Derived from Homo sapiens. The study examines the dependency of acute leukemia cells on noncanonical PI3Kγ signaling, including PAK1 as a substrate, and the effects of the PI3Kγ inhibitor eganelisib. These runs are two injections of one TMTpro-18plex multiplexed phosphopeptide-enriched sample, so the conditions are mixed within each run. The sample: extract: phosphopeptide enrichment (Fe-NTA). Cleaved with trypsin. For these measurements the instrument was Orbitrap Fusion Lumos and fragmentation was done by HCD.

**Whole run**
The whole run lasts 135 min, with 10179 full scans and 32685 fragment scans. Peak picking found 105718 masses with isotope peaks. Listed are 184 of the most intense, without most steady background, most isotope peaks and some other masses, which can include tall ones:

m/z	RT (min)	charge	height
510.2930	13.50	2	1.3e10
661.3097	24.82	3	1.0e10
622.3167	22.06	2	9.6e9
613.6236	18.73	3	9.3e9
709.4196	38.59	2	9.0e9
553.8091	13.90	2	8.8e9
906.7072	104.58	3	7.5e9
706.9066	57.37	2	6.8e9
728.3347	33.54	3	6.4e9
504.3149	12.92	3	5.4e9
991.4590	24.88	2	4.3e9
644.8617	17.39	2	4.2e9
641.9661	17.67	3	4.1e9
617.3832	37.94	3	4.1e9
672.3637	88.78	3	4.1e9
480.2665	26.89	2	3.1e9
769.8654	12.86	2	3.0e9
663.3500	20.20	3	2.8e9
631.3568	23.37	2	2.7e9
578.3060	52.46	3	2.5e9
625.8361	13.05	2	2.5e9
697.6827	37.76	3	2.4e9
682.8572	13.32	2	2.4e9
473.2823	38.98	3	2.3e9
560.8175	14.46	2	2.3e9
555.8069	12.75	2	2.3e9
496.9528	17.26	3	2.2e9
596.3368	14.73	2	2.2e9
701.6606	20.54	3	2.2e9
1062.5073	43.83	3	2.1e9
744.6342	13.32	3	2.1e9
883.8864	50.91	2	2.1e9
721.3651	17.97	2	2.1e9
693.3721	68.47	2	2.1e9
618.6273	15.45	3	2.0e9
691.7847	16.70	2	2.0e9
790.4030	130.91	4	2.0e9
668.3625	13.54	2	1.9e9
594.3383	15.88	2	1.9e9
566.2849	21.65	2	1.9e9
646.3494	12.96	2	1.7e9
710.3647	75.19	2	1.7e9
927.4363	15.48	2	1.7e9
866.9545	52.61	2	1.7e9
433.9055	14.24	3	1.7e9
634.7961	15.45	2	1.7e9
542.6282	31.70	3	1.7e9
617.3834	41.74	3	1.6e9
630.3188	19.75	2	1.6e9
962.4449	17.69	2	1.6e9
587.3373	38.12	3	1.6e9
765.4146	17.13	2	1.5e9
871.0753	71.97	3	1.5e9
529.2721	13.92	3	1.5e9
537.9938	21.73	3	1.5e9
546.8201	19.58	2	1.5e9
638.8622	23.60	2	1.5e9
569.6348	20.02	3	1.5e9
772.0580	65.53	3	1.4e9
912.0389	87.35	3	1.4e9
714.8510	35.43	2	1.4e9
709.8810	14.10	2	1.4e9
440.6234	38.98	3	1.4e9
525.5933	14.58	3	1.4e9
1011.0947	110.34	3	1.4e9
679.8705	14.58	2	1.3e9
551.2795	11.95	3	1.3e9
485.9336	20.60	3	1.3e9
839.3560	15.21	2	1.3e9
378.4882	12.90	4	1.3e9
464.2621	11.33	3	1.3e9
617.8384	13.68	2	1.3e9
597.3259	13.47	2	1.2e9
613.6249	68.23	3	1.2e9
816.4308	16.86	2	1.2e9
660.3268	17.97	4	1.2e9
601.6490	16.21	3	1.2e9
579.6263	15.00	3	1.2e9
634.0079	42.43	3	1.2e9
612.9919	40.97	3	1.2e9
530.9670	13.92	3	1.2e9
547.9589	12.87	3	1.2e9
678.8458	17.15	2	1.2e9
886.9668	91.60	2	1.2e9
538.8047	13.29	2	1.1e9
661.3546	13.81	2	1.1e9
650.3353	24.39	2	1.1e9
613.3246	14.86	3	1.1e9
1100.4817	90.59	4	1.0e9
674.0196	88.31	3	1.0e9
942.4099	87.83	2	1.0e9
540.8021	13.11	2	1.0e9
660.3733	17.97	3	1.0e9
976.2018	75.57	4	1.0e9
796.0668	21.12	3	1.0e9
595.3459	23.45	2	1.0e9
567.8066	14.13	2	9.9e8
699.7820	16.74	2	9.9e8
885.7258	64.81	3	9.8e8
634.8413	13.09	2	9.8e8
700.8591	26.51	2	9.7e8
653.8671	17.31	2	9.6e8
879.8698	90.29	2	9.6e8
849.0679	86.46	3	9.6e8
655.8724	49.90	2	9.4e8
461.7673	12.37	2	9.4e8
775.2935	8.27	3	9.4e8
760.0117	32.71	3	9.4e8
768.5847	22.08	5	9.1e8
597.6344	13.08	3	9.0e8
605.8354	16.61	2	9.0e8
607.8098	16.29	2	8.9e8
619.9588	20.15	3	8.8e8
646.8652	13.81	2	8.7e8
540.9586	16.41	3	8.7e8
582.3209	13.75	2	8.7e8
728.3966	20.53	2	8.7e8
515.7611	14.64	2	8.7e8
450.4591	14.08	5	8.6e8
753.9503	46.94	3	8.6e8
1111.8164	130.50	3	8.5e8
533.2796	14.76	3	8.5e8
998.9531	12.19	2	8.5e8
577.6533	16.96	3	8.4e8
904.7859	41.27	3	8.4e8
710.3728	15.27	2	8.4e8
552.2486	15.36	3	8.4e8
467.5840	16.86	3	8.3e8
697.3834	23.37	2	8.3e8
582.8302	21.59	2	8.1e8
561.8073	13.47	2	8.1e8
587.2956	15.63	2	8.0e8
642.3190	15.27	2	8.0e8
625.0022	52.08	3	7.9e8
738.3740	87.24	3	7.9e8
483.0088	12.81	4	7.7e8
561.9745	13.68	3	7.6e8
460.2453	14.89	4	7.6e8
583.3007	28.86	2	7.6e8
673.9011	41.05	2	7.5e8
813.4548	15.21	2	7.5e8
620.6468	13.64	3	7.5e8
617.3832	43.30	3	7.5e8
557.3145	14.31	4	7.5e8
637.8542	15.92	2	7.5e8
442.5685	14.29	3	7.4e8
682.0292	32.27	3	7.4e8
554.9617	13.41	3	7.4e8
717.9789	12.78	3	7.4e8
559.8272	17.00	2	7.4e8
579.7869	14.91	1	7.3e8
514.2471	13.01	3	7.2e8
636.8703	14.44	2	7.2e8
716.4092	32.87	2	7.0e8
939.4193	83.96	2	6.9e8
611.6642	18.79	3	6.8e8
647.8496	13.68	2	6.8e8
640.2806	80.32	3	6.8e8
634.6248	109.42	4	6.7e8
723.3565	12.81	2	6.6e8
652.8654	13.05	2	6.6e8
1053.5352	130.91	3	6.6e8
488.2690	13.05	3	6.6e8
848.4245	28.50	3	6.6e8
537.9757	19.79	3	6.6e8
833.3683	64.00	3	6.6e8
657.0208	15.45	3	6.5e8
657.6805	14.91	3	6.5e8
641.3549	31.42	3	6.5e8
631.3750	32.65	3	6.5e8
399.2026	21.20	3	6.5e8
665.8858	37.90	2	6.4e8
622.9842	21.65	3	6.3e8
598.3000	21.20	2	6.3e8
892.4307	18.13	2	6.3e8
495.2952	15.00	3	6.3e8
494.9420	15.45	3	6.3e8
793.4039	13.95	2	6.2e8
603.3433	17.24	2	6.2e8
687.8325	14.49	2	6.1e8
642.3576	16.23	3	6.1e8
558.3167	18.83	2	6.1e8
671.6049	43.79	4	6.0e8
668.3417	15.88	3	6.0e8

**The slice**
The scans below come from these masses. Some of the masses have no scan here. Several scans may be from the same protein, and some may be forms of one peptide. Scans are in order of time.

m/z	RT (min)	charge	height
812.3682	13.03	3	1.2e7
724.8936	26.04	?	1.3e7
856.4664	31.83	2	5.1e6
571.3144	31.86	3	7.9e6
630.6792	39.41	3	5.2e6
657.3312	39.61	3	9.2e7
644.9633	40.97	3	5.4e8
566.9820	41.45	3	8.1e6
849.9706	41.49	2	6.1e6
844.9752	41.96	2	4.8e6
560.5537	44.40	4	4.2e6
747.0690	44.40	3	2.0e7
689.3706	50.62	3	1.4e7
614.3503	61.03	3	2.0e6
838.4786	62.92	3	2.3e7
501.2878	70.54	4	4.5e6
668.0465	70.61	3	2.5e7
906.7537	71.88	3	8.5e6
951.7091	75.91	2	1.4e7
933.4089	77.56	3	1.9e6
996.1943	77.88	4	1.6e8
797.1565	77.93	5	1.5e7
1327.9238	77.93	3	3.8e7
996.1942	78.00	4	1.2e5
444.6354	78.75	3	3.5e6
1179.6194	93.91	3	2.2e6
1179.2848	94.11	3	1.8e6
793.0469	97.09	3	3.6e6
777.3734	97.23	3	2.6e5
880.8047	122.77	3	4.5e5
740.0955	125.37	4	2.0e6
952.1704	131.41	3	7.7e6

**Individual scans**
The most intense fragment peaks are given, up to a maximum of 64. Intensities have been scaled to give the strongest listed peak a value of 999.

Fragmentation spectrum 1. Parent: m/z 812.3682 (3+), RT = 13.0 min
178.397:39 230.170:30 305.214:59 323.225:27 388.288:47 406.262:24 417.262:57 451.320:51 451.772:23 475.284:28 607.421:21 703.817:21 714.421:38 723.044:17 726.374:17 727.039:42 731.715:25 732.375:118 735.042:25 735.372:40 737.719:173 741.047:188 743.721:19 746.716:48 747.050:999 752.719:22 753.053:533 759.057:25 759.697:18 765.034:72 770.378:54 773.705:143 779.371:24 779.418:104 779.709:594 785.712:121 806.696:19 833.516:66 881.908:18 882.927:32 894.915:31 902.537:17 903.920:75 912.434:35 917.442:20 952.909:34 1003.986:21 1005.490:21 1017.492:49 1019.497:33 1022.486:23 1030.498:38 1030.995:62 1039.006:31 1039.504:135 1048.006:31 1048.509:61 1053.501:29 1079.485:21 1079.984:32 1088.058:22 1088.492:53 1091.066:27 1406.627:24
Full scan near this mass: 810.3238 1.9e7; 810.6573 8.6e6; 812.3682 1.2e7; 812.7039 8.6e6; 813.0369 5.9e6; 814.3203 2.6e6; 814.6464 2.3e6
Candidate: [TMTpro]-TS[Phospho]C[Carbamidomethyl]SGSGERES[Phospho]PERK[TMTpro], 85% or [TMTpro]-TSC[Carbamidomethyl]S[Phospho]GSGERES[Phospho]PERK[TMTpro], 10%
The site of the modification is ambiguous.
Annotated peaks for the leading candidate: precursor-H3PO4+++ (779.71), y4+ (833.52), cleaved tag (305.21), y4++ (417.26), y1+ (451.32), y13-H3PO4++ (882.93), b2-H3PO4+ (475.28), b1+ (406.26), b5-H3PO4+ (779.37), y5-H3PO4++ (451.77), y2+ (607.42), precursor-NH3+++ (806.70), y5-H3PO4+ (902.54)

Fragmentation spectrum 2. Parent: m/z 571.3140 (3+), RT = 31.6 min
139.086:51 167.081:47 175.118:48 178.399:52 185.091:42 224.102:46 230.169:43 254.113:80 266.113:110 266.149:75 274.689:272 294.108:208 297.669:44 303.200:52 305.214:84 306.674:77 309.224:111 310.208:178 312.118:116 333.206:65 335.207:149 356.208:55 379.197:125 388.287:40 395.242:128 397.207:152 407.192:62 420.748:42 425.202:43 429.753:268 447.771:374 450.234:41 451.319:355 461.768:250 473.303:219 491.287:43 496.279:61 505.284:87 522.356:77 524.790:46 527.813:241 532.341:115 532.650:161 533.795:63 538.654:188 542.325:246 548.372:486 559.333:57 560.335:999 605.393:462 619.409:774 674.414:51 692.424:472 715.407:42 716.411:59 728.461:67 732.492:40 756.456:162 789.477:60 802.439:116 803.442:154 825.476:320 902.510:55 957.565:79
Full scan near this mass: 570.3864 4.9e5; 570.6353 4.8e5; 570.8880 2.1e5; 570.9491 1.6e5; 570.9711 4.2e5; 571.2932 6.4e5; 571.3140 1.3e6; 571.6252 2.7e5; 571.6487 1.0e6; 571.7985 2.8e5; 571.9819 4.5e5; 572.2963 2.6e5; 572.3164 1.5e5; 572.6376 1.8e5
Candidate: [TMTpro]-PASPVS[Phospho]PSGPK[TMTpro], 99%
Annotated peaks: b3+ (560.34), y2+ (548.37), y4+ (692.42), y3+ (605.39), y1+ (451.32), b6-H3PO4+ (825.48), y2++ (274.69), y6-H3PO4++ (429.75), b3-H2O+ (542.33), y8-H3PO4++ (527.81), b2+ (473.30), precursor-H3PO4+++ (538.65), b5+ (756.46), y5++ (395.24), a3+ (532.34), cleaved tag (305.21), y7-H3PO4+ (957.57), a5+ (728.46), y5+ (789.48), y3++ (303.20), y4-H2O+ (674.41), SP-H2O internal (167.08), SP internal (185.09)

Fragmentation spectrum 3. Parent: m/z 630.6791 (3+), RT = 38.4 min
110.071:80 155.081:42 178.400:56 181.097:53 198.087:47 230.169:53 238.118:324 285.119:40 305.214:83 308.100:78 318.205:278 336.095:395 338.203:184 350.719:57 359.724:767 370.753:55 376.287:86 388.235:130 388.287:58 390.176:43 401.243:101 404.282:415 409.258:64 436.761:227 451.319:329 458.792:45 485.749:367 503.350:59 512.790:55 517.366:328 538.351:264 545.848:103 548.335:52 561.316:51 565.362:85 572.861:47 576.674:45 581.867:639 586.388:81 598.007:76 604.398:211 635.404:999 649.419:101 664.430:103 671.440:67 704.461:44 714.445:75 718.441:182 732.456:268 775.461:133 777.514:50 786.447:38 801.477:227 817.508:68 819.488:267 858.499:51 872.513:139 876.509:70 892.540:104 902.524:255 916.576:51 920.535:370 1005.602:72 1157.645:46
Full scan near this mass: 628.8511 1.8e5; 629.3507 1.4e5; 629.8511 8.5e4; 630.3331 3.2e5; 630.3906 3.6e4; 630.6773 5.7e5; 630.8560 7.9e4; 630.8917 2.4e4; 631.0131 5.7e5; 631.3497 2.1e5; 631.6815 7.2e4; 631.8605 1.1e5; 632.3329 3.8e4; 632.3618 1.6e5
Candidate: [TMTpro]-VLSQSTPGT[Phospho]PSK[TMTpro], 99%
Annotated peaks: y3+ (635.40), y4-H3PO4++ (359.72), b1+ (404.28), PGT[Phospho] internal (336.10), b6+ (920.54), y6++ (485.75), y1+ (451.32), b2+ (517.37), y3++ (318.21), b4+ (732.46), b5+ (819.49), y2+ (538.35), b6-H2O+ (902.52), y6-H3PO4++ (436.76), b5-H2O+ (801.48), b3+ (604.40), y4-H3PO4+ (718.44), y6-H3PO4+ (872.51), y5-H3PO4+ (775.46), y5-H3PO4++ (388.24), a6+ (892.54), a1+ (376.29), cleaved tag (305.21), b3-H2O+ (586.39), b4-H2O+ (714.45), b9-H3PO4+ (1157.65), a4+ (704.46), PG internal (155.08)

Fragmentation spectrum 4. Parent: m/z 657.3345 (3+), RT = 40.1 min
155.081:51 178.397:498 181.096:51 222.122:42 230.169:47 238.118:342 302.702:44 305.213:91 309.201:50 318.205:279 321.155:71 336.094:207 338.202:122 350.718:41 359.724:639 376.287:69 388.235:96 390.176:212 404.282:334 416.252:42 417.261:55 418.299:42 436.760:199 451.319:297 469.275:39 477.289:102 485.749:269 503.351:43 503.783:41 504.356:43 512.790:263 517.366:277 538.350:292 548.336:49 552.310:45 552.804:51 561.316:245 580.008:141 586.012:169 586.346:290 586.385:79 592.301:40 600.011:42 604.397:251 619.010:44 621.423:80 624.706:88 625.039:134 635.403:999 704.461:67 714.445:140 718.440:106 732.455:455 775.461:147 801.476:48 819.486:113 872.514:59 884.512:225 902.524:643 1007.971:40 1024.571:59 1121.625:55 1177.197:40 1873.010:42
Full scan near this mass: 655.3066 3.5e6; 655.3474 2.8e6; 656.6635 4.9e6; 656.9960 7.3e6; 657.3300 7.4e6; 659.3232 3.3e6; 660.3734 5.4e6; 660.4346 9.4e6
Against scan 3, the neutral mass is about 79.97 Da heavier. The peaks in common include scan 3's b3+, b4+, b5+, y1+, y2+, y3+, y3++ and y6++.
Candidate: [TMTpro]-VLSQST[Phospho]PGT[Phospho]PSK[TMTpro], 95%
Annotated peaks: y3+ (635.40), b6-H3PO4+ (902.52), y4-H3PO4++ (359.72), b4+ (732.46), b1+ (404.28), y1+ (451.32), y2+ (538.35), y3++ (318.21), b2+ (517.37), y6++ (485.75), b3+ (604.40), T[Phospho]PG internal (336.09), y6-H3PO4++ (436.76), y5-H3PO4+ (775.46), b4-H2O+ (714.45), b5+ (819.49), y4-H3PO4+ (718.44), y5-H3PO4++ (388.24), cleaved tag (305.21), b3-H2O+ (586.39), a1+ (376.29), a4+ (704.46), y6-H3PO4+ (872.51), PG internal (155.08), y3-H2O++ (309.20), b5-H2O+ (801.48)

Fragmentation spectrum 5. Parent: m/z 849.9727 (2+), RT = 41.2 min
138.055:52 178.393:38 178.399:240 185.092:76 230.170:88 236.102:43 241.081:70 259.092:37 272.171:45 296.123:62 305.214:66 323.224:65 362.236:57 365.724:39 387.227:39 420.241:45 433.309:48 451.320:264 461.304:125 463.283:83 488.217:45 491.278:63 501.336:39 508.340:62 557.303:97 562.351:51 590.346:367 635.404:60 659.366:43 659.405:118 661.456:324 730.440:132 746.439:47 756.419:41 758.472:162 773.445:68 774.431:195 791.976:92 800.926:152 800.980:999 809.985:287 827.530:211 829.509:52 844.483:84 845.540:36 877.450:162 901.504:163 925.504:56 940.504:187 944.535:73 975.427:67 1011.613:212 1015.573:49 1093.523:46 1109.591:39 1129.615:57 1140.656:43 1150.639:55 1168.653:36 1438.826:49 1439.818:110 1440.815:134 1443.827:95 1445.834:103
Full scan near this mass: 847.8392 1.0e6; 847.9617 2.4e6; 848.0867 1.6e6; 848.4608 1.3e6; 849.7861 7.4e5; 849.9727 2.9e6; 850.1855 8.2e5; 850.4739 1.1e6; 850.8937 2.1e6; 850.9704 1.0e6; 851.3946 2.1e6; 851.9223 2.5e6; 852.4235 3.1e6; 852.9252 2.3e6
Candidate: [TMTpro]-GVEPSPS[Phospho]PIK[TMTpro], 99%
Annotated peaks: precursor-H3PO4++ (800.98), b3+ (590.35), y3+ (661.46), y1+ (451.32), y7-H3PO4+ (1011.61), y5-H3PO4+ (827.53), b5+ (774.43), b7-H3PO4+ (940.50), b2+ (461.30), PS internal (185.09), cleaved tag (305.21), b1+ (362.24), y5+ (925.50), b9-H3PO4+ (1150.64), a3+ (562.35), a2+ (433.31), a5+ (746.44), y8-H3PO4+ (1140.66), b5-H2O+ (756.42), y7+ (1109.59)

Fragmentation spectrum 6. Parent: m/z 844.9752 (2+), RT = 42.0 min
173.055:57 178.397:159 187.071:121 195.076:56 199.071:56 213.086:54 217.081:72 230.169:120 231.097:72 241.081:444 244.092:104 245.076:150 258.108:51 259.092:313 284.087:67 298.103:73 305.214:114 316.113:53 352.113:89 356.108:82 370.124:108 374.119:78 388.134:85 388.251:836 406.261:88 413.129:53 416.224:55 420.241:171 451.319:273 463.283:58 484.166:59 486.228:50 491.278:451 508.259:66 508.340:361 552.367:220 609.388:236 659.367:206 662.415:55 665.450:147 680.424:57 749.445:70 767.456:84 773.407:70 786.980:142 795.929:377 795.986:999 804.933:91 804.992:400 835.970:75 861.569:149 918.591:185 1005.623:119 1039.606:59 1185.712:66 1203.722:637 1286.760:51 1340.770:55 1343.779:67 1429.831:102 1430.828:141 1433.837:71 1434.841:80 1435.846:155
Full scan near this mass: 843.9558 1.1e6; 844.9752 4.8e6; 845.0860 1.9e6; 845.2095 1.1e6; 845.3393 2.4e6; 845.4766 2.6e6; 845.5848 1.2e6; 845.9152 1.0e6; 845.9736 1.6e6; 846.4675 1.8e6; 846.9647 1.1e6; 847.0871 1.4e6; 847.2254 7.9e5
Candidate: [TMTpro]-T[Phospho]PTSGPVITK[TMTpro], 99%
Annotated peaks: precursor-H3PO4++ (795.99), y9+ (1203.72), y1+ (451.32), y2+ (552.37), y6+ (918.59), y5+ (861.57), y3+ (665.45), y7+ (1005.62), cleaved tag (305.21), precursor-H2O++ (835.97), y9-H2O+ (1185.71), b8-H3PO4+ (1039.61), b1+ (486.23)

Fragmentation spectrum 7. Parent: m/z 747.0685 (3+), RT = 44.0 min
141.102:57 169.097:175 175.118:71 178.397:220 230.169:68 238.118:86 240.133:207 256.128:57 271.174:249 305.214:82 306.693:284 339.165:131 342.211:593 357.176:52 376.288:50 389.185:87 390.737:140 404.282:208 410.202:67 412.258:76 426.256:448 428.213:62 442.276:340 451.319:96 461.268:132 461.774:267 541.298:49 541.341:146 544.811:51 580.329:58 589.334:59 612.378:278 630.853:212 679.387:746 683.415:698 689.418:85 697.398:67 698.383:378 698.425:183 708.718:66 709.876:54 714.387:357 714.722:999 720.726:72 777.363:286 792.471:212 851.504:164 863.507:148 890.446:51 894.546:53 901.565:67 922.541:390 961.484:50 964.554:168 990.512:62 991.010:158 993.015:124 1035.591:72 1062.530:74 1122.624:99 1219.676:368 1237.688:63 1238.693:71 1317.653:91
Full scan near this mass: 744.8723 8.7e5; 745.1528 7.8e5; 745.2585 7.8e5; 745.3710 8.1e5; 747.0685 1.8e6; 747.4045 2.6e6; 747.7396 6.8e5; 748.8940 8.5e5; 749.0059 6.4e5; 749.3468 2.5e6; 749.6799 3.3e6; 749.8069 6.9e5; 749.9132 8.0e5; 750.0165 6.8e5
Candidate: [TMTpro]-VHAAPAAPSATALPAS[Phospho]PVAR, 99%
Annotated peaks: y7-H3PO4+ (679.39), b4+ (683.42), b4++ (342.21), b6++ (426.26), b7+ (922.54), y13-H3PO4+ (1219.68), y4+ (442.28), y7+ (777.36), b3++ (306.69), b3+ (612.38), b7++ (461.77), b2++ (271.17), y8-H3PO4+ (792.47), b11-H2O++ (630.85), b1+ (404.28), AAP internal (240.13), AP internal (169.10), y10-H3PO4+ (964.55), b6+ (851.50), y9-H3PO4+ (863.51), b2+ (541.34), b5++ (390.74), y12-H3PO4+ (1122.62), y13+ (1317.65), y7++ (389.19), APS-H2O internal (238.12), cleaved tag (305.21), y10+ (1062.53), y11-H3PO4+ (1035.59), y1+ (175.12), PSATA internal (428.21), b10++ (589.33), b10-H2O++ (580.33), AP-CO internal (141.10), APS internal (256.13), a7+ (894.55), PSAT internal (357.18), b9-H2O++ (544.81), y8+ (890.45), a1+ (376.29), y9+ (961.48), PSATAL internal (541.30)

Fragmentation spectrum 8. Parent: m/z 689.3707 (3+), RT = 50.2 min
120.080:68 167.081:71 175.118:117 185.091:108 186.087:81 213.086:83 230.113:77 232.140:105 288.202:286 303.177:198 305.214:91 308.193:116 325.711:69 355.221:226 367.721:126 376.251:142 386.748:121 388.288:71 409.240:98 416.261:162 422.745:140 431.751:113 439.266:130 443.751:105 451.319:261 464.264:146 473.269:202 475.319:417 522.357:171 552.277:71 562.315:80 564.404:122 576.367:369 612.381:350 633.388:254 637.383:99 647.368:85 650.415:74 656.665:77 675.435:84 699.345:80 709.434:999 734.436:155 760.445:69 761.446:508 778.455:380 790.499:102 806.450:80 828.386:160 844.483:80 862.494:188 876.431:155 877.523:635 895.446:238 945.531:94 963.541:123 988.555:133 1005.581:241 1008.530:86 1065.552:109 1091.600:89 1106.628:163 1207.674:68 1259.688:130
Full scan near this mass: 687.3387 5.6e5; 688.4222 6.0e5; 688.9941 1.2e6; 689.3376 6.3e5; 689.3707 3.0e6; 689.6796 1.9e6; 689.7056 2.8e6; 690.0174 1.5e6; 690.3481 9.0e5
Candidate: [TMTpro]-AVTGQTTQVS[Phospho]PPVIAGR, 99%
Annotated peaks: y7+ (709.43), y9-H3PO4+ (877.52), b5+ (761.45), b2+ (475.32), y8-H3PO4+ (778.46), b3+ (576.37), y6+ (612.38), b4+ (633.39), y10-H3PO4+ (1005.58), y7++ (355.22), y3+ (303.18), b6+ (862.49), y11-H3PO4+ (1106.63), y4+ (416.26), y8+ (876.43), b1+ (376.25), y9-H3PO4++ (439.27), b10-H3PO4+ (1259.69), b7+ (963.54), y1+ (175.12), y2+ (232.14), b7-H2O+ (945.53), cleaved tag (305.21), b8+ (1091.60), GQ internal (186.09), b6-H2O+ (844.48), QT internal (230.11), y12-H3PO4+ (1207.67)

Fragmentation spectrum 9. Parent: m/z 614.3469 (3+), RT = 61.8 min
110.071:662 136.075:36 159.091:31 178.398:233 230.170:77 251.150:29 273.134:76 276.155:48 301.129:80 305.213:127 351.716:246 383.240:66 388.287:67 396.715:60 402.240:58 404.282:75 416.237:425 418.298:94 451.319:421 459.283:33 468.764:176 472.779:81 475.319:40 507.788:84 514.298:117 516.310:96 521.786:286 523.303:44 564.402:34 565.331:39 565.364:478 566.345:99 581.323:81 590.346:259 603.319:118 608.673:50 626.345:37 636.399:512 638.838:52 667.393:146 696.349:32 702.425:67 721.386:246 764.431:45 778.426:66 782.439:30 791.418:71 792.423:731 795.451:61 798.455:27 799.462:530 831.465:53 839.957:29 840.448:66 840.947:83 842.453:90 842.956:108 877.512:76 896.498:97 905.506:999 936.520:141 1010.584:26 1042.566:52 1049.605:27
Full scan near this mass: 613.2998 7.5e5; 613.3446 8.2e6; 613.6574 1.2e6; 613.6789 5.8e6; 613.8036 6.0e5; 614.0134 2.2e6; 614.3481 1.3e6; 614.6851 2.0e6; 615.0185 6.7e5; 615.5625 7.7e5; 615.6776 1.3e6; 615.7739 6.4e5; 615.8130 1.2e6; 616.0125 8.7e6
Candidate: [TMTpro]-VADMALHYANK[TMTpro], 99%
Annotated peaks: b6+ (905.51), b5+ (792.42), immonium H (110.07), y4+ (799.46), y3+ (636.40), y2+ (565.36), y1+ (451.32), b7++ (521.79), b3+ (590.35), b4+ (721.39), y5++ (468.76), y5+ (936.52), cleaved tag (305.21), b8++ (603.32), HY internal (301.13), HY-CO internal (273.13), a6+ (877.51), b1+ (404.28), b9++ (638.84), b7+ (1042.57), precursor-NH3+++ (608.67), a5+ (764.43), b2+ (475.32), y8++ (626.35), immonium Y (136.08), y4-NH3+ (782.44), LH internal (251.15), y6+ (1049.61)

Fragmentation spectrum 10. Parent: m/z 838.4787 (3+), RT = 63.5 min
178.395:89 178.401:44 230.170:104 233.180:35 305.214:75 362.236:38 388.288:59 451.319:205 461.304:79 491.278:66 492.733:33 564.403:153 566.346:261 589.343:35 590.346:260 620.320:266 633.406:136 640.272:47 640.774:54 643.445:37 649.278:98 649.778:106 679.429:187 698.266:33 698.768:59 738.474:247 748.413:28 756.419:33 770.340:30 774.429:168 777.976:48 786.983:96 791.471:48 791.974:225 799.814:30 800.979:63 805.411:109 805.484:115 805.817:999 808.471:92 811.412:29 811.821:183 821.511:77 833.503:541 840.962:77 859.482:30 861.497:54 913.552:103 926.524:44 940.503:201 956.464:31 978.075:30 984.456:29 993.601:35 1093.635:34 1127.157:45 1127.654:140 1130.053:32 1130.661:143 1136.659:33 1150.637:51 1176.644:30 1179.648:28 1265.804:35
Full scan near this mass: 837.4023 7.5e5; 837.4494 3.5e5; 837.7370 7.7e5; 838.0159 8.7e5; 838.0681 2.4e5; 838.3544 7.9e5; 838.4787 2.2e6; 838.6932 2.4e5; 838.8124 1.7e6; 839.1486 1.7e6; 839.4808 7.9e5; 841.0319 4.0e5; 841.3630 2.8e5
Relative to scan 5, the neutral mass is about 814.48 Da heavier. Shared peaks include scan 5's b1+, b2+, b3+, b5+ and y1+.
Candidate: [TMTpro]-GVEPSPS[Phospho]PIK[TMTpro]PGDIK[TMTpro], 99%
Annotated peaks: precursor-H3PO4+++ (805.82), y5+ (833.50), b3+ (590.35), y8++ (738.47), b10-H3PO4++ (791.97), y1+ (451.32), b7-H3PO4+ (940.50), y3+ (679.43), b5+ (774.43), y2+ (564.40), y6++ (633.41), y12-H3PO4++ (913.55), b2+ (461.30), b10++ (840.96), y10-H3PO4++ (821.51), cleaved tag (305.21), y10-H2O++ (861.50), b9-H3PO4+ (1150.64), b13-H3PO4++ (926.52), b1+ (362.24), PIK[TMTpro] internal (643.45), y6+ (1265.80), b5-H2O+ (756.42), y13-H3PO4++ (978.08)

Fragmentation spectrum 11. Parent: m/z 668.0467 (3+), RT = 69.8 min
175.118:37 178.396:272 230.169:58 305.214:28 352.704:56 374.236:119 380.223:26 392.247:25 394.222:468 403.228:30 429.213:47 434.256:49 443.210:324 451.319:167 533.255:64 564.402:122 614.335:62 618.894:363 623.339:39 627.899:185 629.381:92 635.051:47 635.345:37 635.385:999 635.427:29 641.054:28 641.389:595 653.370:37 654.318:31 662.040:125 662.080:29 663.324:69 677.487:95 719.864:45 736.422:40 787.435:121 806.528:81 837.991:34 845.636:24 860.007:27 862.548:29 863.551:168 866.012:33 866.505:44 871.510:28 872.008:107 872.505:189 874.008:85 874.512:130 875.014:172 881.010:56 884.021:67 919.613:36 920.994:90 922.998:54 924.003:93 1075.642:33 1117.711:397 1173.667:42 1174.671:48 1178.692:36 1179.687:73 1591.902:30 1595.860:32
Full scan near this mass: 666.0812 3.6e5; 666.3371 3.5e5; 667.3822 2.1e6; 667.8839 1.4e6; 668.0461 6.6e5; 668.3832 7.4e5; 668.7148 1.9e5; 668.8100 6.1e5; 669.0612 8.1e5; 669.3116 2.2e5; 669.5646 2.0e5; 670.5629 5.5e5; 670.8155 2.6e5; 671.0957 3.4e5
Candidate: [TMTpro]-EGGRT[Phospho]PTLEILK[TMTpro], 99%
Annotated peaks: precursor-H3PO4+++ (635.39), b5-H3PO4++ (394.22), y7+ (1117.71), b5++ (443.21), y1+ (451.32), precursor-H2O+++ (662.04), y2+ (564.40), b5-H3PO4+ (787.44), y3+ (677.49), y4+ (806.53), b9++ (663.32), b7-H2O++ (533.26), b9-H3PO4++ (614.34), b4++ (352.70), b1+ (434.26), b10++ (719.86), y5+ (919.61), b9-H2O++ (654.32), cleaved tag (305.21)

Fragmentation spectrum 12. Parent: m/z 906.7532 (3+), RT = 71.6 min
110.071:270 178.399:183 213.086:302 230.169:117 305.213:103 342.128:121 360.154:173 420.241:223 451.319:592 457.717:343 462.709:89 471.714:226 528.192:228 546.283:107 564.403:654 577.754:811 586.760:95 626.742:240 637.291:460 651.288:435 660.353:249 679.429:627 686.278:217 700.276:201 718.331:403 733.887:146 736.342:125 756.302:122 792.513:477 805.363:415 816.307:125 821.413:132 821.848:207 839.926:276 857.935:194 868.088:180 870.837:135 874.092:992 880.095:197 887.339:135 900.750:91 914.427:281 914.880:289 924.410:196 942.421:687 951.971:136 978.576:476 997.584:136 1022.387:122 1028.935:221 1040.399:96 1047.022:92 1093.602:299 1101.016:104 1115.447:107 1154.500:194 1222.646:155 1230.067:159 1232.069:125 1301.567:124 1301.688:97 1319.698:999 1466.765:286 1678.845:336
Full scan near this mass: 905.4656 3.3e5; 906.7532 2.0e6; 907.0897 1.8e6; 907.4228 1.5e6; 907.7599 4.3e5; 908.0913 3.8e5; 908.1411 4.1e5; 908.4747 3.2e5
Candidate: [TMTpro]-DGS[Phospho]GDSHPDFPEDADIDLK[TMTpro], 99%
Annotated peaks: y9+ (1319.70), precursor-H3PO4+++ (874.09), b9-H3PO4++ (577.75), b7-H3PO4+ (942.42), y2+ (564.40), y3+ (679.43), y1+ (451.32), y4+ (792.51), y6+ (978.58), b10-H3PO4++ (651.29), b6-H3PO4+ (805.36), b5-H3PO4+ (718.33), y12+ (1678.85), PD internal (213.09), y7+ (1093.60), b15-H3PO4++ (914.88), y10+ (1466.77), y12++ (839.93), immonium H (110.07), y9++ (660.35), b9++ (626.74), PEDAD internal (528.19), b7-H3PO4++ (471.71), b1+ (420.24), b17-H3PO4++ (1028.94), b13-H3PO4++ (821.85), b10++ (700.28), b9-H3PO4+ (1154.50), PDF internal (360.15), y8+ (1222.65), y10++ (733.89), y14++ (951.97), b13++ (870.84), b5+ (816.31), b10-H3PO4+ (1301.57), b7-H2O+ (1022.39), PED internal (342.13), b3-H3PO4+ (546.28), y18-H3PO4++ (1101.02), cleaved tag (305.21), y9-H2O+ (1301.69), b7+ (1040.40), precursor-H2O+++ (900.75)

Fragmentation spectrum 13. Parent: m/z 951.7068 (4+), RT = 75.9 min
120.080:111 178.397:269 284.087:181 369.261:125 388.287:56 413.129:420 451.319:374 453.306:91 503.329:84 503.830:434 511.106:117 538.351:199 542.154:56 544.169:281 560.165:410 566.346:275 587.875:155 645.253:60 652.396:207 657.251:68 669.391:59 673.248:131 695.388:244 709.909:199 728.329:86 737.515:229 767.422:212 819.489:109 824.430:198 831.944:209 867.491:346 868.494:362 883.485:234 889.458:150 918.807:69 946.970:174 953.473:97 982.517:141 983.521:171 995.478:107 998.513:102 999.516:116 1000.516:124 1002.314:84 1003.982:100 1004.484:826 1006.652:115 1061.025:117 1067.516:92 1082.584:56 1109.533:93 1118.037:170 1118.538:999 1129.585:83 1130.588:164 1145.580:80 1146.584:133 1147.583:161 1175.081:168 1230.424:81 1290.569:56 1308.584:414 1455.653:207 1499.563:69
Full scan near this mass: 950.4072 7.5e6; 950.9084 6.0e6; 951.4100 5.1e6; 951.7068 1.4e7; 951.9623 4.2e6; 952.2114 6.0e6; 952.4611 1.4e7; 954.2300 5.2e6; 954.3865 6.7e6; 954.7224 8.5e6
Candidate: [TMTpro]-K[TMTpro]PATPAEDDEDDDIDLFGS[Dehydrated]DNEEEDK[TMTpro], 85% or anything else, 15%
Annotated peaks: b15++ (1118.54), b13++ (1004.48), b4++ (503.83), y9+ (1308.58), y1+ (451.32), y2+ (566.35), y3+ (695.39), b1+ (737.52), b9++ (767.42), b10++ (831.94), b7++ (652.40), y10+ (1455.65), b8++ (709.91), y4+ (824.43), b12++ (946.97), b16++ (1175.08), b6++ (587.88), b11++ (889.46), b1++ (369.26), b14++ (1061.03), b4+ (1006.65), immonium F (120.08), b13-H2O++ (995.48), y5+ (953.47), b15-H2O++ (1109.53), y6+ (1067.52), b3++ (453.31), y10++ (728.33), y9-H2O+ (1290.57)

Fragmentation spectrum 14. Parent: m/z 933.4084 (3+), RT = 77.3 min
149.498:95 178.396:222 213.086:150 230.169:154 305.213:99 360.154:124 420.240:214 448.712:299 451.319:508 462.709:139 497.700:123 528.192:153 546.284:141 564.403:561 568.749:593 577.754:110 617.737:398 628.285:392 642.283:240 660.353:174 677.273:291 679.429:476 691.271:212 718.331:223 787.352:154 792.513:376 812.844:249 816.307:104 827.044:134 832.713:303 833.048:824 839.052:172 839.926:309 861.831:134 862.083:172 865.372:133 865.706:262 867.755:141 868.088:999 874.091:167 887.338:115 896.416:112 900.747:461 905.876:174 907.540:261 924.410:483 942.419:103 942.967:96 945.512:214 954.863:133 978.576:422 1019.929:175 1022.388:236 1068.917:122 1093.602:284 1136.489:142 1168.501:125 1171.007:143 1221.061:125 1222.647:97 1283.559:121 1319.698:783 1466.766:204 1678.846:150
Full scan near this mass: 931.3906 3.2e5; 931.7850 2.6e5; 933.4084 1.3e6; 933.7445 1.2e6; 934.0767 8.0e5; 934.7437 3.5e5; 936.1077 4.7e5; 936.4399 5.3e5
Compared with scan 12, this peptide measures about 79.97 Da heavier. The peaks in common include scan 12's y6+, y7+, y8+, y9+, y9++, y10+, y12+ and y12++.
Candidate: [TMTpro]-DGS[Phospho]GDS[Phospho]HPDFPEDADIDLK[TMTpro], 99%
Annotated peaks: y9+ (1319.70), y2+ (564.40), y1+ (451.32), y3+ (679.43), precursor-H3PO4+++ (900.75), y6+ (978.58), b9-H3PO4++ (617.74), y4+ (792.51), y12++ (839.93), y7+ (1093.60), y5+ (907.54), b7-H3PO4+ (1022.39), b5-H3PO4+ (718.33), b1+ (420.24), b10-H3PO4++ (691.27), y10+ (1466.77), y9++ (660.35), PEDAD internal (528.19), PD internal (213.09), y12+ (1678.85), b3-H3PO4+ (546.28), b13-H3PO4++ (861.83), b15-H3PO4++ (954.86), PDF internal (360.15), b17-H3PO4++ (1068.92), b5+ (816.31), cleaved tag (305.21), y8+ (1222.65), y14-H3PO4++ (942.97)

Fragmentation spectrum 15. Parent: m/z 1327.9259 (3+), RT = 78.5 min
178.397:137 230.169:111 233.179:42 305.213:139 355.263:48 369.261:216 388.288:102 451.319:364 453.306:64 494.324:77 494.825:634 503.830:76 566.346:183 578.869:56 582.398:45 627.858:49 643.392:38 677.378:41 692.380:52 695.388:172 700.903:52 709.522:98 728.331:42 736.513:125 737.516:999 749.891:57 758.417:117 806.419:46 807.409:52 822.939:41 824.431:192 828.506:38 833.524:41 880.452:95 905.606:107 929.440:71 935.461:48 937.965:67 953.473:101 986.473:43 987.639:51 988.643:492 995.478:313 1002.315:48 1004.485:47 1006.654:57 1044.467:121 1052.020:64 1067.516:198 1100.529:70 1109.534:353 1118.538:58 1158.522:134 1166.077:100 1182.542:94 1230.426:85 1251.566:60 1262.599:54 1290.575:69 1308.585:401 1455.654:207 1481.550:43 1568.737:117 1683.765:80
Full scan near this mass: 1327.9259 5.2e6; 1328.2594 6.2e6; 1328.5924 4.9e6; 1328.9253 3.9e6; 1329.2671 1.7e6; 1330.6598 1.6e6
Compared with scan 13, this peptide measures about 177.96 Da heavier. Shared peaks include scan 13's b1++, b3++, y1+, y2+, y3+, y4+, y5+ and y6+.
Candidate: [TMTpro]-K[TMTpro]PAT[Phospho]PAEDDEDDDIDLFGS[Phospho]DNEEEDK[TMTpro], 99%
Annotated peaks: b1+ (737.52), b4-H3PO4++ (494.83), b4-H3PO4+ (988.64), y9-H3PO4+ (1308.59), y1+ (451.32), b15-H3PO4++ (1109.53), b13-H3PO4++ (995.48), b1++ (369.26), y10-H3PO4+ (1455.65), y6+ (1067.52), y4+ (824.43), y2+ (566.35), y3+ (695.39), cleaved tag (305.21), b15++ (1158.52), b13++ (1044.47), y11-H3PO4+ (1568.74), b9-H3PO4++ (758.42), b3+ (905.61), y5+ (953.47), b16-H3PO4++ (1166.08), a1+ (709.52), b11-H3PO4++ (880.45), y7+ (1182.54), y12-H3PO4+ (1683.77), b11++ (929.44), b12-H3PO4++ (937.97), b14-H3PO4++ (1052.02), b3++ (453.31), y8-H3PO4+ (1251.57), b8++ (749.89), b6-H3PO4++ (578.87), b7++ (692.38), b9++ (807.41), b8-H3PO4++ (700.90), b6++ (627.86), y5-H2O+ (935.46), y4-H2O+ (806.42), y10-H3PO4++ (728.33), y3-H2O+ (677.38), b10-H3PO4++ (822.94), b7-H3PO4++ (643.39)

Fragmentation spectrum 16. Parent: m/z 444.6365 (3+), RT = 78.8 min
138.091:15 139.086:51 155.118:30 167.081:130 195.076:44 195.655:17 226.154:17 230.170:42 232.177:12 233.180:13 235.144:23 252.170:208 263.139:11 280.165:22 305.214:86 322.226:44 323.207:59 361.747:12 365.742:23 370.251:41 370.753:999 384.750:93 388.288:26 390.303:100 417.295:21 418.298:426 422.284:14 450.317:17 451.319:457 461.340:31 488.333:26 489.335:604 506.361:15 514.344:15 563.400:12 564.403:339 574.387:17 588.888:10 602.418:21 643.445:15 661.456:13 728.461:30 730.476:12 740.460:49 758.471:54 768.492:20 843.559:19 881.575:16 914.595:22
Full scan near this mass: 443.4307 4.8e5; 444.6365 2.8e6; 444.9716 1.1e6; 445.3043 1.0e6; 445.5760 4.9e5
Candidate: [TMTpro]-IAIS[Dehydrated]PLK[TMTpro], 85% or anything else, 15%
Annotated peaks: b2+ (489.34), y1+ (451.32), b1+ (418.30), y2+ (564.40), S[Dehydrated]P internal (167.08), a1+ (390.30), cleaved tag (305.21), S[Dehydrated]P-CO internal (139.09), a2+ (461.34), y4++ (365.74), y6+ (914.60), IS[Dehydrated]P internal (280.17), b3+ (602.42), b5+ (768.49), y5+ (843.56), b6+ (881.58), y3-H2O+ (643.45), y5++ (422.28), y3+ (661.46), y4+ (730.48)

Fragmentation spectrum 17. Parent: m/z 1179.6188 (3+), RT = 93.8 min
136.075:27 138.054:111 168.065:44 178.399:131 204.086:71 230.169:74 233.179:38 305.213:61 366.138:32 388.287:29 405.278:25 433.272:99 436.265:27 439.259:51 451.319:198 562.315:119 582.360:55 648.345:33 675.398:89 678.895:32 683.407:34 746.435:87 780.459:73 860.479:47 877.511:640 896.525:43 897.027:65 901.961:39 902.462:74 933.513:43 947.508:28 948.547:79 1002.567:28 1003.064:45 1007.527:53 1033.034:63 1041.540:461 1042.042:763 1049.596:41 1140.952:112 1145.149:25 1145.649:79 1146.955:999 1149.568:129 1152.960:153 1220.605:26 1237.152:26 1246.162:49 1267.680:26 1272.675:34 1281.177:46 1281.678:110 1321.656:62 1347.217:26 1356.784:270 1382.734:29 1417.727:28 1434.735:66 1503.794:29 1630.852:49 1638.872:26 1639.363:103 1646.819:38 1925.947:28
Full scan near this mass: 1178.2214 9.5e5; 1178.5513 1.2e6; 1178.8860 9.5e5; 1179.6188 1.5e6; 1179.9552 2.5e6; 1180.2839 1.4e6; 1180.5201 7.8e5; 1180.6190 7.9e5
Candidate: [TMTpro]-QELANSSDATLPDRPLS[Phospho]PPLTAPPTMK[TMTpro] selected as M+1, 99%
Annotated peaks: b17-H3PO4++ 13C (1042.04), y5+ (877.51), b17-H3PO4++ (1041.54), y10+ (1356.78), y1+ (451.32), b8+ (1149.57), b2+ (562.32), b22-H3PO4++ 13C (1281.68), b1+ (433.27), b3+ (675.40), b4+ (746.44), y8-NH3+ (1145.65), y6+ (948.55), b14++ 13C (902.46), y4+ (780.46), b11+ (1434.74), y14-H3PO4++ 13C (897.03), b10+ (1321.66), cleaved tag (305.21), y2+ (582.36), y5++ (439.26), b5+ (860.48), b22-H3PO4++ (1281.18), y16-H3PO4++ 13C (1003.06), y14-H3PO4++ (896.53), y7+ (1049.60), b14++ (901.96), b13+ (1646.82), y3+ (683.41), y10++ (678.90), b6+ (947.51), y16-H3PO4++ (1002.57), b9+ (1220.61), a1+ (405.28), y19-H3PO4++ (1145.15)

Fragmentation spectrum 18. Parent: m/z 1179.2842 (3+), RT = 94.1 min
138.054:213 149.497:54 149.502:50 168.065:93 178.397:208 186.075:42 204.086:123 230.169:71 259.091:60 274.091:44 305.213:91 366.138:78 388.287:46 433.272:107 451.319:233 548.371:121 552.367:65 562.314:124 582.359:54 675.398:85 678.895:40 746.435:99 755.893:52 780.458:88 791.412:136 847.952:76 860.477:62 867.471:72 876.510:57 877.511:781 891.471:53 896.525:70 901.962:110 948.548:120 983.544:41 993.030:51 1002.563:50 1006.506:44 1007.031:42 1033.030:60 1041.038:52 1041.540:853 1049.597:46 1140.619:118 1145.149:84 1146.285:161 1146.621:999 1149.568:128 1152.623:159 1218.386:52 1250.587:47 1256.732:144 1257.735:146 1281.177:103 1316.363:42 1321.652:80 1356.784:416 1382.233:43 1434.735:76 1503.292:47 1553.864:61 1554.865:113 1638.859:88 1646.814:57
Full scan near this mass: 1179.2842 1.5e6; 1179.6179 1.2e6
Candidate: [TMTpro]-QELANSSDATLPDRPLS[Phospho]PPLTAPPTMK[TMTpro], 99%
Annotated peaks: precursor-H3PO4+++ (1146.62), b17-H3PO4++ (1041.54), y5+ (877.51), y10+ (1356.78), y1+ (451.32), b8+ (1149.57), b2+ (562.31), y6+ (948.55), b14++ (901.96), b1+ (433.27), b22-H3PO4++ (1281.18), b4+ (746.44), cleaved tag (305.21), y4+ (780.46), b3+ (675.40), y19-H3PO4++ (1145.15), b10+ (1321.65), b11+ (1434.74), y13++ (867.47), y14-H3PO4++ (896.53), b5+ (860.48), b13+ (1646.81), y2+ (582.36), y16-H3PO4++ (1002.56), y26-H3PO4++ (1503.29), y7+ (1049.60), y24-H3PO4++ (1382.23), b16++ (1007.03), y10++ (678.90)

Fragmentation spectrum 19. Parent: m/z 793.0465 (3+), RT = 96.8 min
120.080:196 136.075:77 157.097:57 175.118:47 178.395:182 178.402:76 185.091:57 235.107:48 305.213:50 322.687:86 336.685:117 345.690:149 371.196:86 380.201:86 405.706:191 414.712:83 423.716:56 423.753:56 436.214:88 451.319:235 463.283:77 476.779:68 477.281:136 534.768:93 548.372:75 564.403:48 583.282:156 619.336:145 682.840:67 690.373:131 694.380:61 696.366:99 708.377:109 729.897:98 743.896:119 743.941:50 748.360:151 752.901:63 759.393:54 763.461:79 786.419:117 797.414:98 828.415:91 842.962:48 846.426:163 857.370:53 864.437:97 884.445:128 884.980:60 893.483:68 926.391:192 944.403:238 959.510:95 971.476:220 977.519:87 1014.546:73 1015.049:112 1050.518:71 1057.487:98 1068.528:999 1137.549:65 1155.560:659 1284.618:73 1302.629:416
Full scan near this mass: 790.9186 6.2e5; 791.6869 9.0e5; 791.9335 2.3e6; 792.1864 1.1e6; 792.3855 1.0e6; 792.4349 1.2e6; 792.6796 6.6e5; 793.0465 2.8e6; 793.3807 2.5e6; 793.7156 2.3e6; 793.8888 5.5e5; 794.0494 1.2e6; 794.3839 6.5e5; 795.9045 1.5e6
Candidate: [TMTpro]-SASS[Phospho]ASSLFSPSSTLFSSSR, 50% or [TMTpro]-SAS[Phospho]SASSLFSPSSTLFSSSR, 40% or [TMTpro]-SASSAS[Phospho]SLFSPSSTLFSSSR, 5%
The site of the modification is ambiguous.
Annotated peaks for the leading candidate: y10+ (1068.53), y11+ (1155.56), y12+ (1302.63), b7-H2O+ (944.40), y9+ (971.48), immonium F (120.08), y5+ (583.28), b4-H3PO4+ (619.34), b5-H3PO4+ (690.37), y8+ (884.45), y6+ (696.37), b8-H2O+ (1057.49), y7+ (797.41), b7-H3PO4+ (864.44), y10++ (534.77), y4+ (436.21), b8-H3PO4+ (977.52), b2+ (463.28), y12-H2O+ (1284.62), y10-H2O+ (1050.52), y11-H2O+ (1137.55), SP-CO internal (157.10), SP internal (185.09), b6-H2O+ (857.37), cleaved tag (305.21), FS internal (235.11), y1+ (175.12)

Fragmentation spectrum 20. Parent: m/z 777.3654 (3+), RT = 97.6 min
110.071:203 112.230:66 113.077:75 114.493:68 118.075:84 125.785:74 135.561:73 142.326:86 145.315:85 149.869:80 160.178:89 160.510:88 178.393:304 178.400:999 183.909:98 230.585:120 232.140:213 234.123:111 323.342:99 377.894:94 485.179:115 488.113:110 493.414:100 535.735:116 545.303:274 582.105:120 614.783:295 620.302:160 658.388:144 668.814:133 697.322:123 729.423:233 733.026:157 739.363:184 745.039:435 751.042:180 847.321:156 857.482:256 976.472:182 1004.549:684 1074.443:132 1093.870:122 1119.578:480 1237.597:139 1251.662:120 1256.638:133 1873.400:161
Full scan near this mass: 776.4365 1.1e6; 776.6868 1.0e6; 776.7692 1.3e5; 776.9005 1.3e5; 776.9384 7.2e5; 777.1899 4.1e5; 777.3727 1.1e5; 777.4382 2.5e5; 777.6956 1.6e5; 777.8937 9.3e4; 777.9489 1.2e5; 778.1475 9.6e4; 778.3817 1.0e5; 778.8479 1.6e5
Candidate: [TMTpro]-S[Phospho]MDELNHDFQALALEGR, 99%
Annotated peaks: y9+ (1004.55), y10+ (1119.58), b8-H3PO4++ (614.78), y5+ (545.30), y8+ (857.48), y7+ (729.42), y2+ (232.14), immonium H (110.07), b6-H3PO4+ (976.47), b3-H3PO4+ (620.30), b4+ (847.32), y6+ (658.39), y11+ (1256.64), b6+ (1074.44)

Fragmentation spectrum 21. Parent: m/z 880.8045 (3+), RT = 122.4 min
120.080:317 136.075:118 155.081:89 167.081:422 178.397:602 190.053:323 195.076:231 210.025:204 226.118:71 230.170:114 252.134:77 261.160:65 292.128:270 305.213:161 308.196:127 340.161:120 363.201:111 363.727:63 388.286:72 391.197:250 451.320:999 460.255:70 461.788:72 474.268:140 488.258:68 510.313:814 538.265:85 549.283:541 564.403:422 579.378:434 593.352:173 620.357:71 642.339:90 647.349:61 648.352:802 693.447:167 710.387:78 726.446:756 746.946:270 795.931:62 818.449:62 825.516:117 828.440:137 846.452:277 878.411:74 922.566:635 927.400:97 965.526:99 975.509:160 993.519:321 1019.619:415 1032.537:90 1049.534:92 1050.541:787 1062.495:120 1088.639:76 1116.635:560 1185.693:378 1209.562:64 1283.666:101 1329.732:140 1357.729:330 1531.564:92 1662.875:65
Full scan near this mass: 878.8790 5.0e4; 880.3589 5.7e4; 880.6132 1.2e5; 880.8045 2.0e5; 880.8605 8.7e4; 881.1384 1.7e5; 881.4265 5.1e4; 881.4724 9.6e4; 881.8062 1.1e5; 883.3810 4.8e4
Candidate: [TMTpro]-EDVPTFGPPLPS[Phospho]PPVFQK[TMTpro], 99%
Annotated peaks: y1+ (451.32), y6++ (510.31), b3+ (648.35), b7+ (1050.54), y3+ (726.45), y5+ (922.57), b2+ (549.28), y2+ (579.38), y6+ (1019.62), y8-H3PO4+ (1185.69), b10+ (1357.73), b6+ (993.52), immonium F (120.08), b5+ (846.45), y11-H3PO4++ (746.95), y8-H3PO4++ (593.35), cleaved tag (305.21), b6-H2O+ (975.51), a10+ (1329.73), b5-H2O+ (828.44), PPL internal (308.20), y4+ (825.52), y8+ (1283.67), a6+ (965.53), b7-H2O+ (1032.54), y8++ (642.34), GP internal (155.08), GPP internal (252.13), y7-H3PO4+ (1088.64), y5++ (461.79), a3+ (620.36), y3++ (363.73), y11++ (795.93)

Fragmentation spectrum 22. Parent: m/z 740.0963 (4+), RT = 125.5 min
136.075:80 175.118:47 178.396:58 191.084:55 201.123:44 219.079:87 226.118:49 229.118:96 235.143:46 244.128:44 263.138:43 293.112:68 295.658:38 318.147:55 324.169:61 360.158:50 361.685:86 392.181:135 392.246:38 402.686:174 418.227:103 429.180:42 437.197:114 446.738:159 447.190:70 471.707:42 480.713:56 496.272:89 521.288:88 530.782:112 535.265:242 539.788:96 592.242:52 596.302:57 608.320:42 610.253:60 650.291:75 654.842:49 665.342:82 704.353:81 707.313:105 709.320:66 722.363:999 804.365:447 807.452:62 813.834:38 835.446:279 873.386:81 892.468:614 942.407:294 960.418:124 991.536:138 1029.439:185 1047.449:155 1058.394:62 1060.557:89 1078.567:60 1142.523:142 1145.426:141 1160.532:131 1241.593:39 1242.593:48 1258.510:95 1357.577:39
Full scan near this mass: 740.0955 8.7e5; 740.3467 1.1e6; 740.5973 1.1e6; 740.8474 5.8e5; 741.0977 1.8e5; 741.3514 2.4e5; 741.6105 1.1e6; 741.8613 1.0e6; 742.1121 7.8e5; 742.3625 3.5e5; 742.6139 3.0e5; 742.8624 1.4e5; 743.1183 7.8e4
Candidate: [TMTpro]-SESGGLGVSMVEYVLSSS[Phospho]PGDSC[Carbamidomethyl]LR, 99%
Annotated peaks: b5+ (722.36), b7+ (892.47), y7+ (804.37), b6+ (835.45), y4+ (535.27), y7++ (402.69), y10-H3PO4+ (1047.45), y10+ (1145.43), b8+ (991.54), VEY internal (392.18), y11-H3PO4+ (1160.53), y9-H3PO4+ (960.42), y8-H3PO4++ (437.20), y6+ (707.31), VE internal (229.12), y11+ (1258.51), b9-H2O+ (1060.56), b2+ (521.29), SM internal (219.08), b4+ (665.34), y8-H3PO4+ (873.39), b5-H2O+ (704.35), immonium Y (136.08), y5+ (650.29), SMVE internal (447.19), EY internal (293.11), y9+ (1058.39), a6+ (807.45), b9+ (1078.57), y9-H3PO4++ (480.71), VSM internal (318.15), SM-CO internal (191.08), MVE internal (360.16), GVS-H2O internal (226.12), y1+ (175.12), YV-CO internal (235.14), LS internal (201.12), GVS internal (244.13), YV internal (263.14), b3+ (608.32), y12+ (1357.58), b1+ (392.25)

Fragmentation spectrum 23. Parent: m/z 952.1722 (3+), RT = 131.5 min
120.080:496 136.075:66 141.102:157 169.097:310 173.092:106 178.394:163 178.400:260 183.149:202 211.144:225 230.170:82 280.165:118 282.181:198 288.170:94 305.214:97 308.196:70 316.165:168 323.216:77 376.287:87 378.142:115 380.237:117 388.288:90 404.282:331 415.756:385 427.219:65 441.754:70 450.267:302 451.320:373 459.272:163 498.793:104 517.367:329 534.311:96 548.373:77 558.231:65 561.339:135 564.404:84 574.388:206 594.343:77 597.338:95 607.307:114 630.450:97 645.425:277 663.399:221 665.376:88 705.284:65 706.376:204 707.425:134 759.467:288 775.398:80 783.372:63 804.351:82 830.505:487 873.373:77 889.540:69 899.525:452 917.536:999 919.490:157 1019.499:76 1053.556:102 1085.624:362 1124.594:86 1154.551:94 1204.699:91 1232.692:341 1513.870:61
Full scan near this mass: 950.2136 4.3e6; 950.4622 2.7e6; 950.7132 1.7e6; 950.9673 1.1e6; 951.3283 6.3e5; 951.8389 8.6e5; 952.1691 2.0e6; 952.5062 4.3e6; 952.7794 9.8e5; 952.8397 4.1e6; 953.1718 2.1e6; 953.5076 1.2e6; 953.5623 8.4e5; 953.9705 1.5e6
Candidate: [TMTpro]-VLGANASPAFPLAPVT[Phospho]PTEVSFLAT, 60% or [TMTpro]-VLGANASPAFPLAPVTPTEVS[Phospho]FLAT, 15% or [TMTpro]-VLGANASPAFPLAPVTPT[Phospho]EVSFLAT, 15%
The site of the modification is ambiguous.
Annotated peaks for the leading candidate: b7+ (917.54), immonium F (120.08), b6+ (830.51), b7-H2O+ (899.53), b9+ (1085.62), b10+ (1232.69), b1+ (404.28), b2+ (517.37), PA internal (169.10), b5+ (759.47), b4+ (645.43), PL internal (211.14), b3+ (574.39), PL-CO internal (183.15), PLA internal (282.18), PAF internal (316.17), PA-CO internal (141.10), PVT[Phospho] internal (378.14), y2-H2O+ (173.09), cleaved tag (305.21), PAFPLA internal (597.34), a10+ (1204.70), a1+ (376.29), a7+ (889.54), PTEV internal (427.22), PVT[Phospho]PTE internal (705.28), b13+ (1513.87)

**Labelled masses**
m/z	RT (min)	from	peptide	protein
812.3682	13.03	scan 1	[TMTpro]-TS[Phospho]C[Carbamidomethyl]SGSGERES[Phospho]PERK[TMTpro] (site uncertain)	ANKZF1
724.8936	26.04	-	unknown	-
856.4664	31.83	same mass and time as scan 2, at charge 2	[TMTpro]-PASPVS[Phospho]PSGPK[TMTpro]	SH2D3C
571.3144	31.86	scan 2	[TMTpro]-PASPVS[Phospho]PSGPK[TMTpro]	SH2D3C
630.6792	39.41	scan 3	[TMTpro]-VLSQSTPGT[Phospho]PSK[TMTpro]	LIN54
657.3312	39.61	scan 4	[TMTpro]-VLSQST[Phospho]PGT[Phospho]PSK[TMTpro]	LIN54
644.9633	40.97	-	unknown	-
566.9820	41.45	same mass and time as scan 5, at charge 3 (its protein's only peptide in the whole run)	[TMTpro]-GVEPSPS[Phospho]PIK[TMTpro]	UFD1 (rests on one peptide)
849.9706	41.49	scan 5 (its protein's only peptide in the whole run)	[TMTpro]-GVEPSPS[Phospho]PIK[TMTpro]	UFD1 (rests on one peptide)
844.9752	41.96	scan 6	[TMTpro]-T[Phospho]PTSGPVITK[TMTpro]	LIN54
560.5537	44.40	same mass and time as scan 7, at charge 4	[TMTpro]-VHAAPAAPSATALPAS[Phospho]PVAR	SH2D3C
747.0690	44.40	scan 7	[TMTpro]-VHAAPAAPSATALPAS[Phospho]PVAR	SH2D3C
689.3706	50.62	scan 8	[TMTpro]-AVTGQTTQVS[Phospho]PPVIAGR	LIN54
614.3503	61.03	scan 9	[TMTpro]-VADMALHYANK[TMTpro]	CCT8
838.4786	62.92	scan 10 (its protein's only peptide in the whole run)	[TMTpro]-GVEPSPS[Phospho]PIK[TMTpro]PGDIK[TMTpro]	UFD1 (rests on one peptide)
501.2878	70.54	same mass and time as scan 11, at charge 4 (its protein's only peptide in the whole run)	[TMTpro]-EGGRT[Phospho]PTLEILK[TMTpro]	FES (rests on one peptide)
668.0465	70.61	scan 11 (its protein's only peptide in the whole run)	[TMTpro]-EGGRT[Phospho]PTLEILK[TMTpro]	FES (rests on one peptide)
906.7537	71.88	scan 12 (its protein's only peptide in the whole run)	[TMTpro]-DGS[Phospho]GDSHPDFPEDADIDLK[TMTpro]	PPID (rests on one peptide)
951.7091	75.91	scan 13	[TMTpro]-K[TMTpro]PATPAEDDEDDDIDLFGS[Dehydrated]DNEEEDK[TMTpro]	EEF1D
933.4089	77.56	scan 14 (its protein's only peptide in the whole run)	[TMTpro]-DGS[Phospho]GDS[Phospho]HPDFPEDADIDLK[TMTpro]	PPID (rests on one peptide)
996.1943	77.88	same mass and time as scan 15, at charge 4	[TMTpro]-K[TMTpro]PAT[Phospho]PAEDDEDDDIDLFGS[Phospho]DNEEEDK[TMTpro]	EEF1D
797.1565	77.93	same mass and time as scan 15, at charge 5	[TMTpro]-K[TMTpro]PAT[Phospho]PAEDDEDDDIDLFGS[Phospho]DNEEEDK[TMTpro]	EEF1D
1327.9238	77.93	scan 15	[TMTpro]-K[TMTpro]PAT[Phospho]PAEDDEDDDIDLFGS[Phospho]DNEEEDK[TMTpro]	EEF1D
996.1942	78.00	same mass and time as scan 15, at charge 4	[TMTpro]-K[TMTpro]PAT[Phospho]PAEDDEDDDIDLFGS[Phospho]DNEEEDK[TMTpro]	EEF1D
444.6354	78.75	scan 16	[TMTpro]-IAIS[Dehydrated]PLK[TMTpro]	LIN54
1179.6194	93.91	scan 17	[TMTpro]-QELANSSDATLPDRPLS[Phospho]PPLTAPPTMK[TMTpro] selected as M+1	RAP1GAP2
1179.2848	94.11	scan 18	[TMTpro]-QELANSSDATLPDRPLS[Phospho]PPLTAPPTMK[TMTpro]	RAP1GAP2
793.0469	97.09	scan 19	[TMTpro]-SASS[Phospho]ASSLFSPSSTLFSSSR (site uncertain)	PUM1
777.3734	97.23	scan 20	[TMTpro]-S[Phospho]MDELNHDFQALALEGR	PUM1
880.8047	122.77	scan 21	[TMTpro]-EDVPTFGPPLPS[Phospho]PPVFQK[TMTpro]	RAP1GAP2
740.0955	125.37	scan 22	[TMTpro]-SESGGLGVSMVEYVLSSS[Phospho]PGDSC[Carbamidomethyl]LR	PUM1
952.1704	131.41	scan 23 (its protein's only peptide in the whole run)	[TMTpro]-VLGANASPAFPLAPVT[Phospho]PTEVSFLAT (site uncertain)	CCDC69 (rests on one peptide)

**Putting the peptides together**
- Scans 2 and 7: 2 peptides of SH2 domain-containing protein 3C (SH2D3C, Q8N5H7). These scans cover residues 341-351 and 425-444 of its 860 residues.
- Scans 3, 4, 6, 8 and 16: 4 peptides of Protein lin-54 homolog (LIN54, Q6MZP7). These scans cover residues 235-244, 255-283 and 307-313 of its 749 residues.
- Scans 5 and 10: 2 peptides of Ubiquitin recognition factor in ER-associated degradation protein 1 (UFD1, Q92890). These scans cover residues 241-255 of its 307 residues.
- Scans 17, 18 and 21: 2 peptides of Rap1 GTPase-activating protein 2 (RAP1GAP2, Q684P5). These scans cover residues 29-55 and 407-424 of its 730 residues.
- Scans 19, 20 and 22: 3 peptides of Pumilio homolog 1 (PUM1, Q14671). These scans cover residues 124-140, 212-236 and 797-816 of its 1186 residues.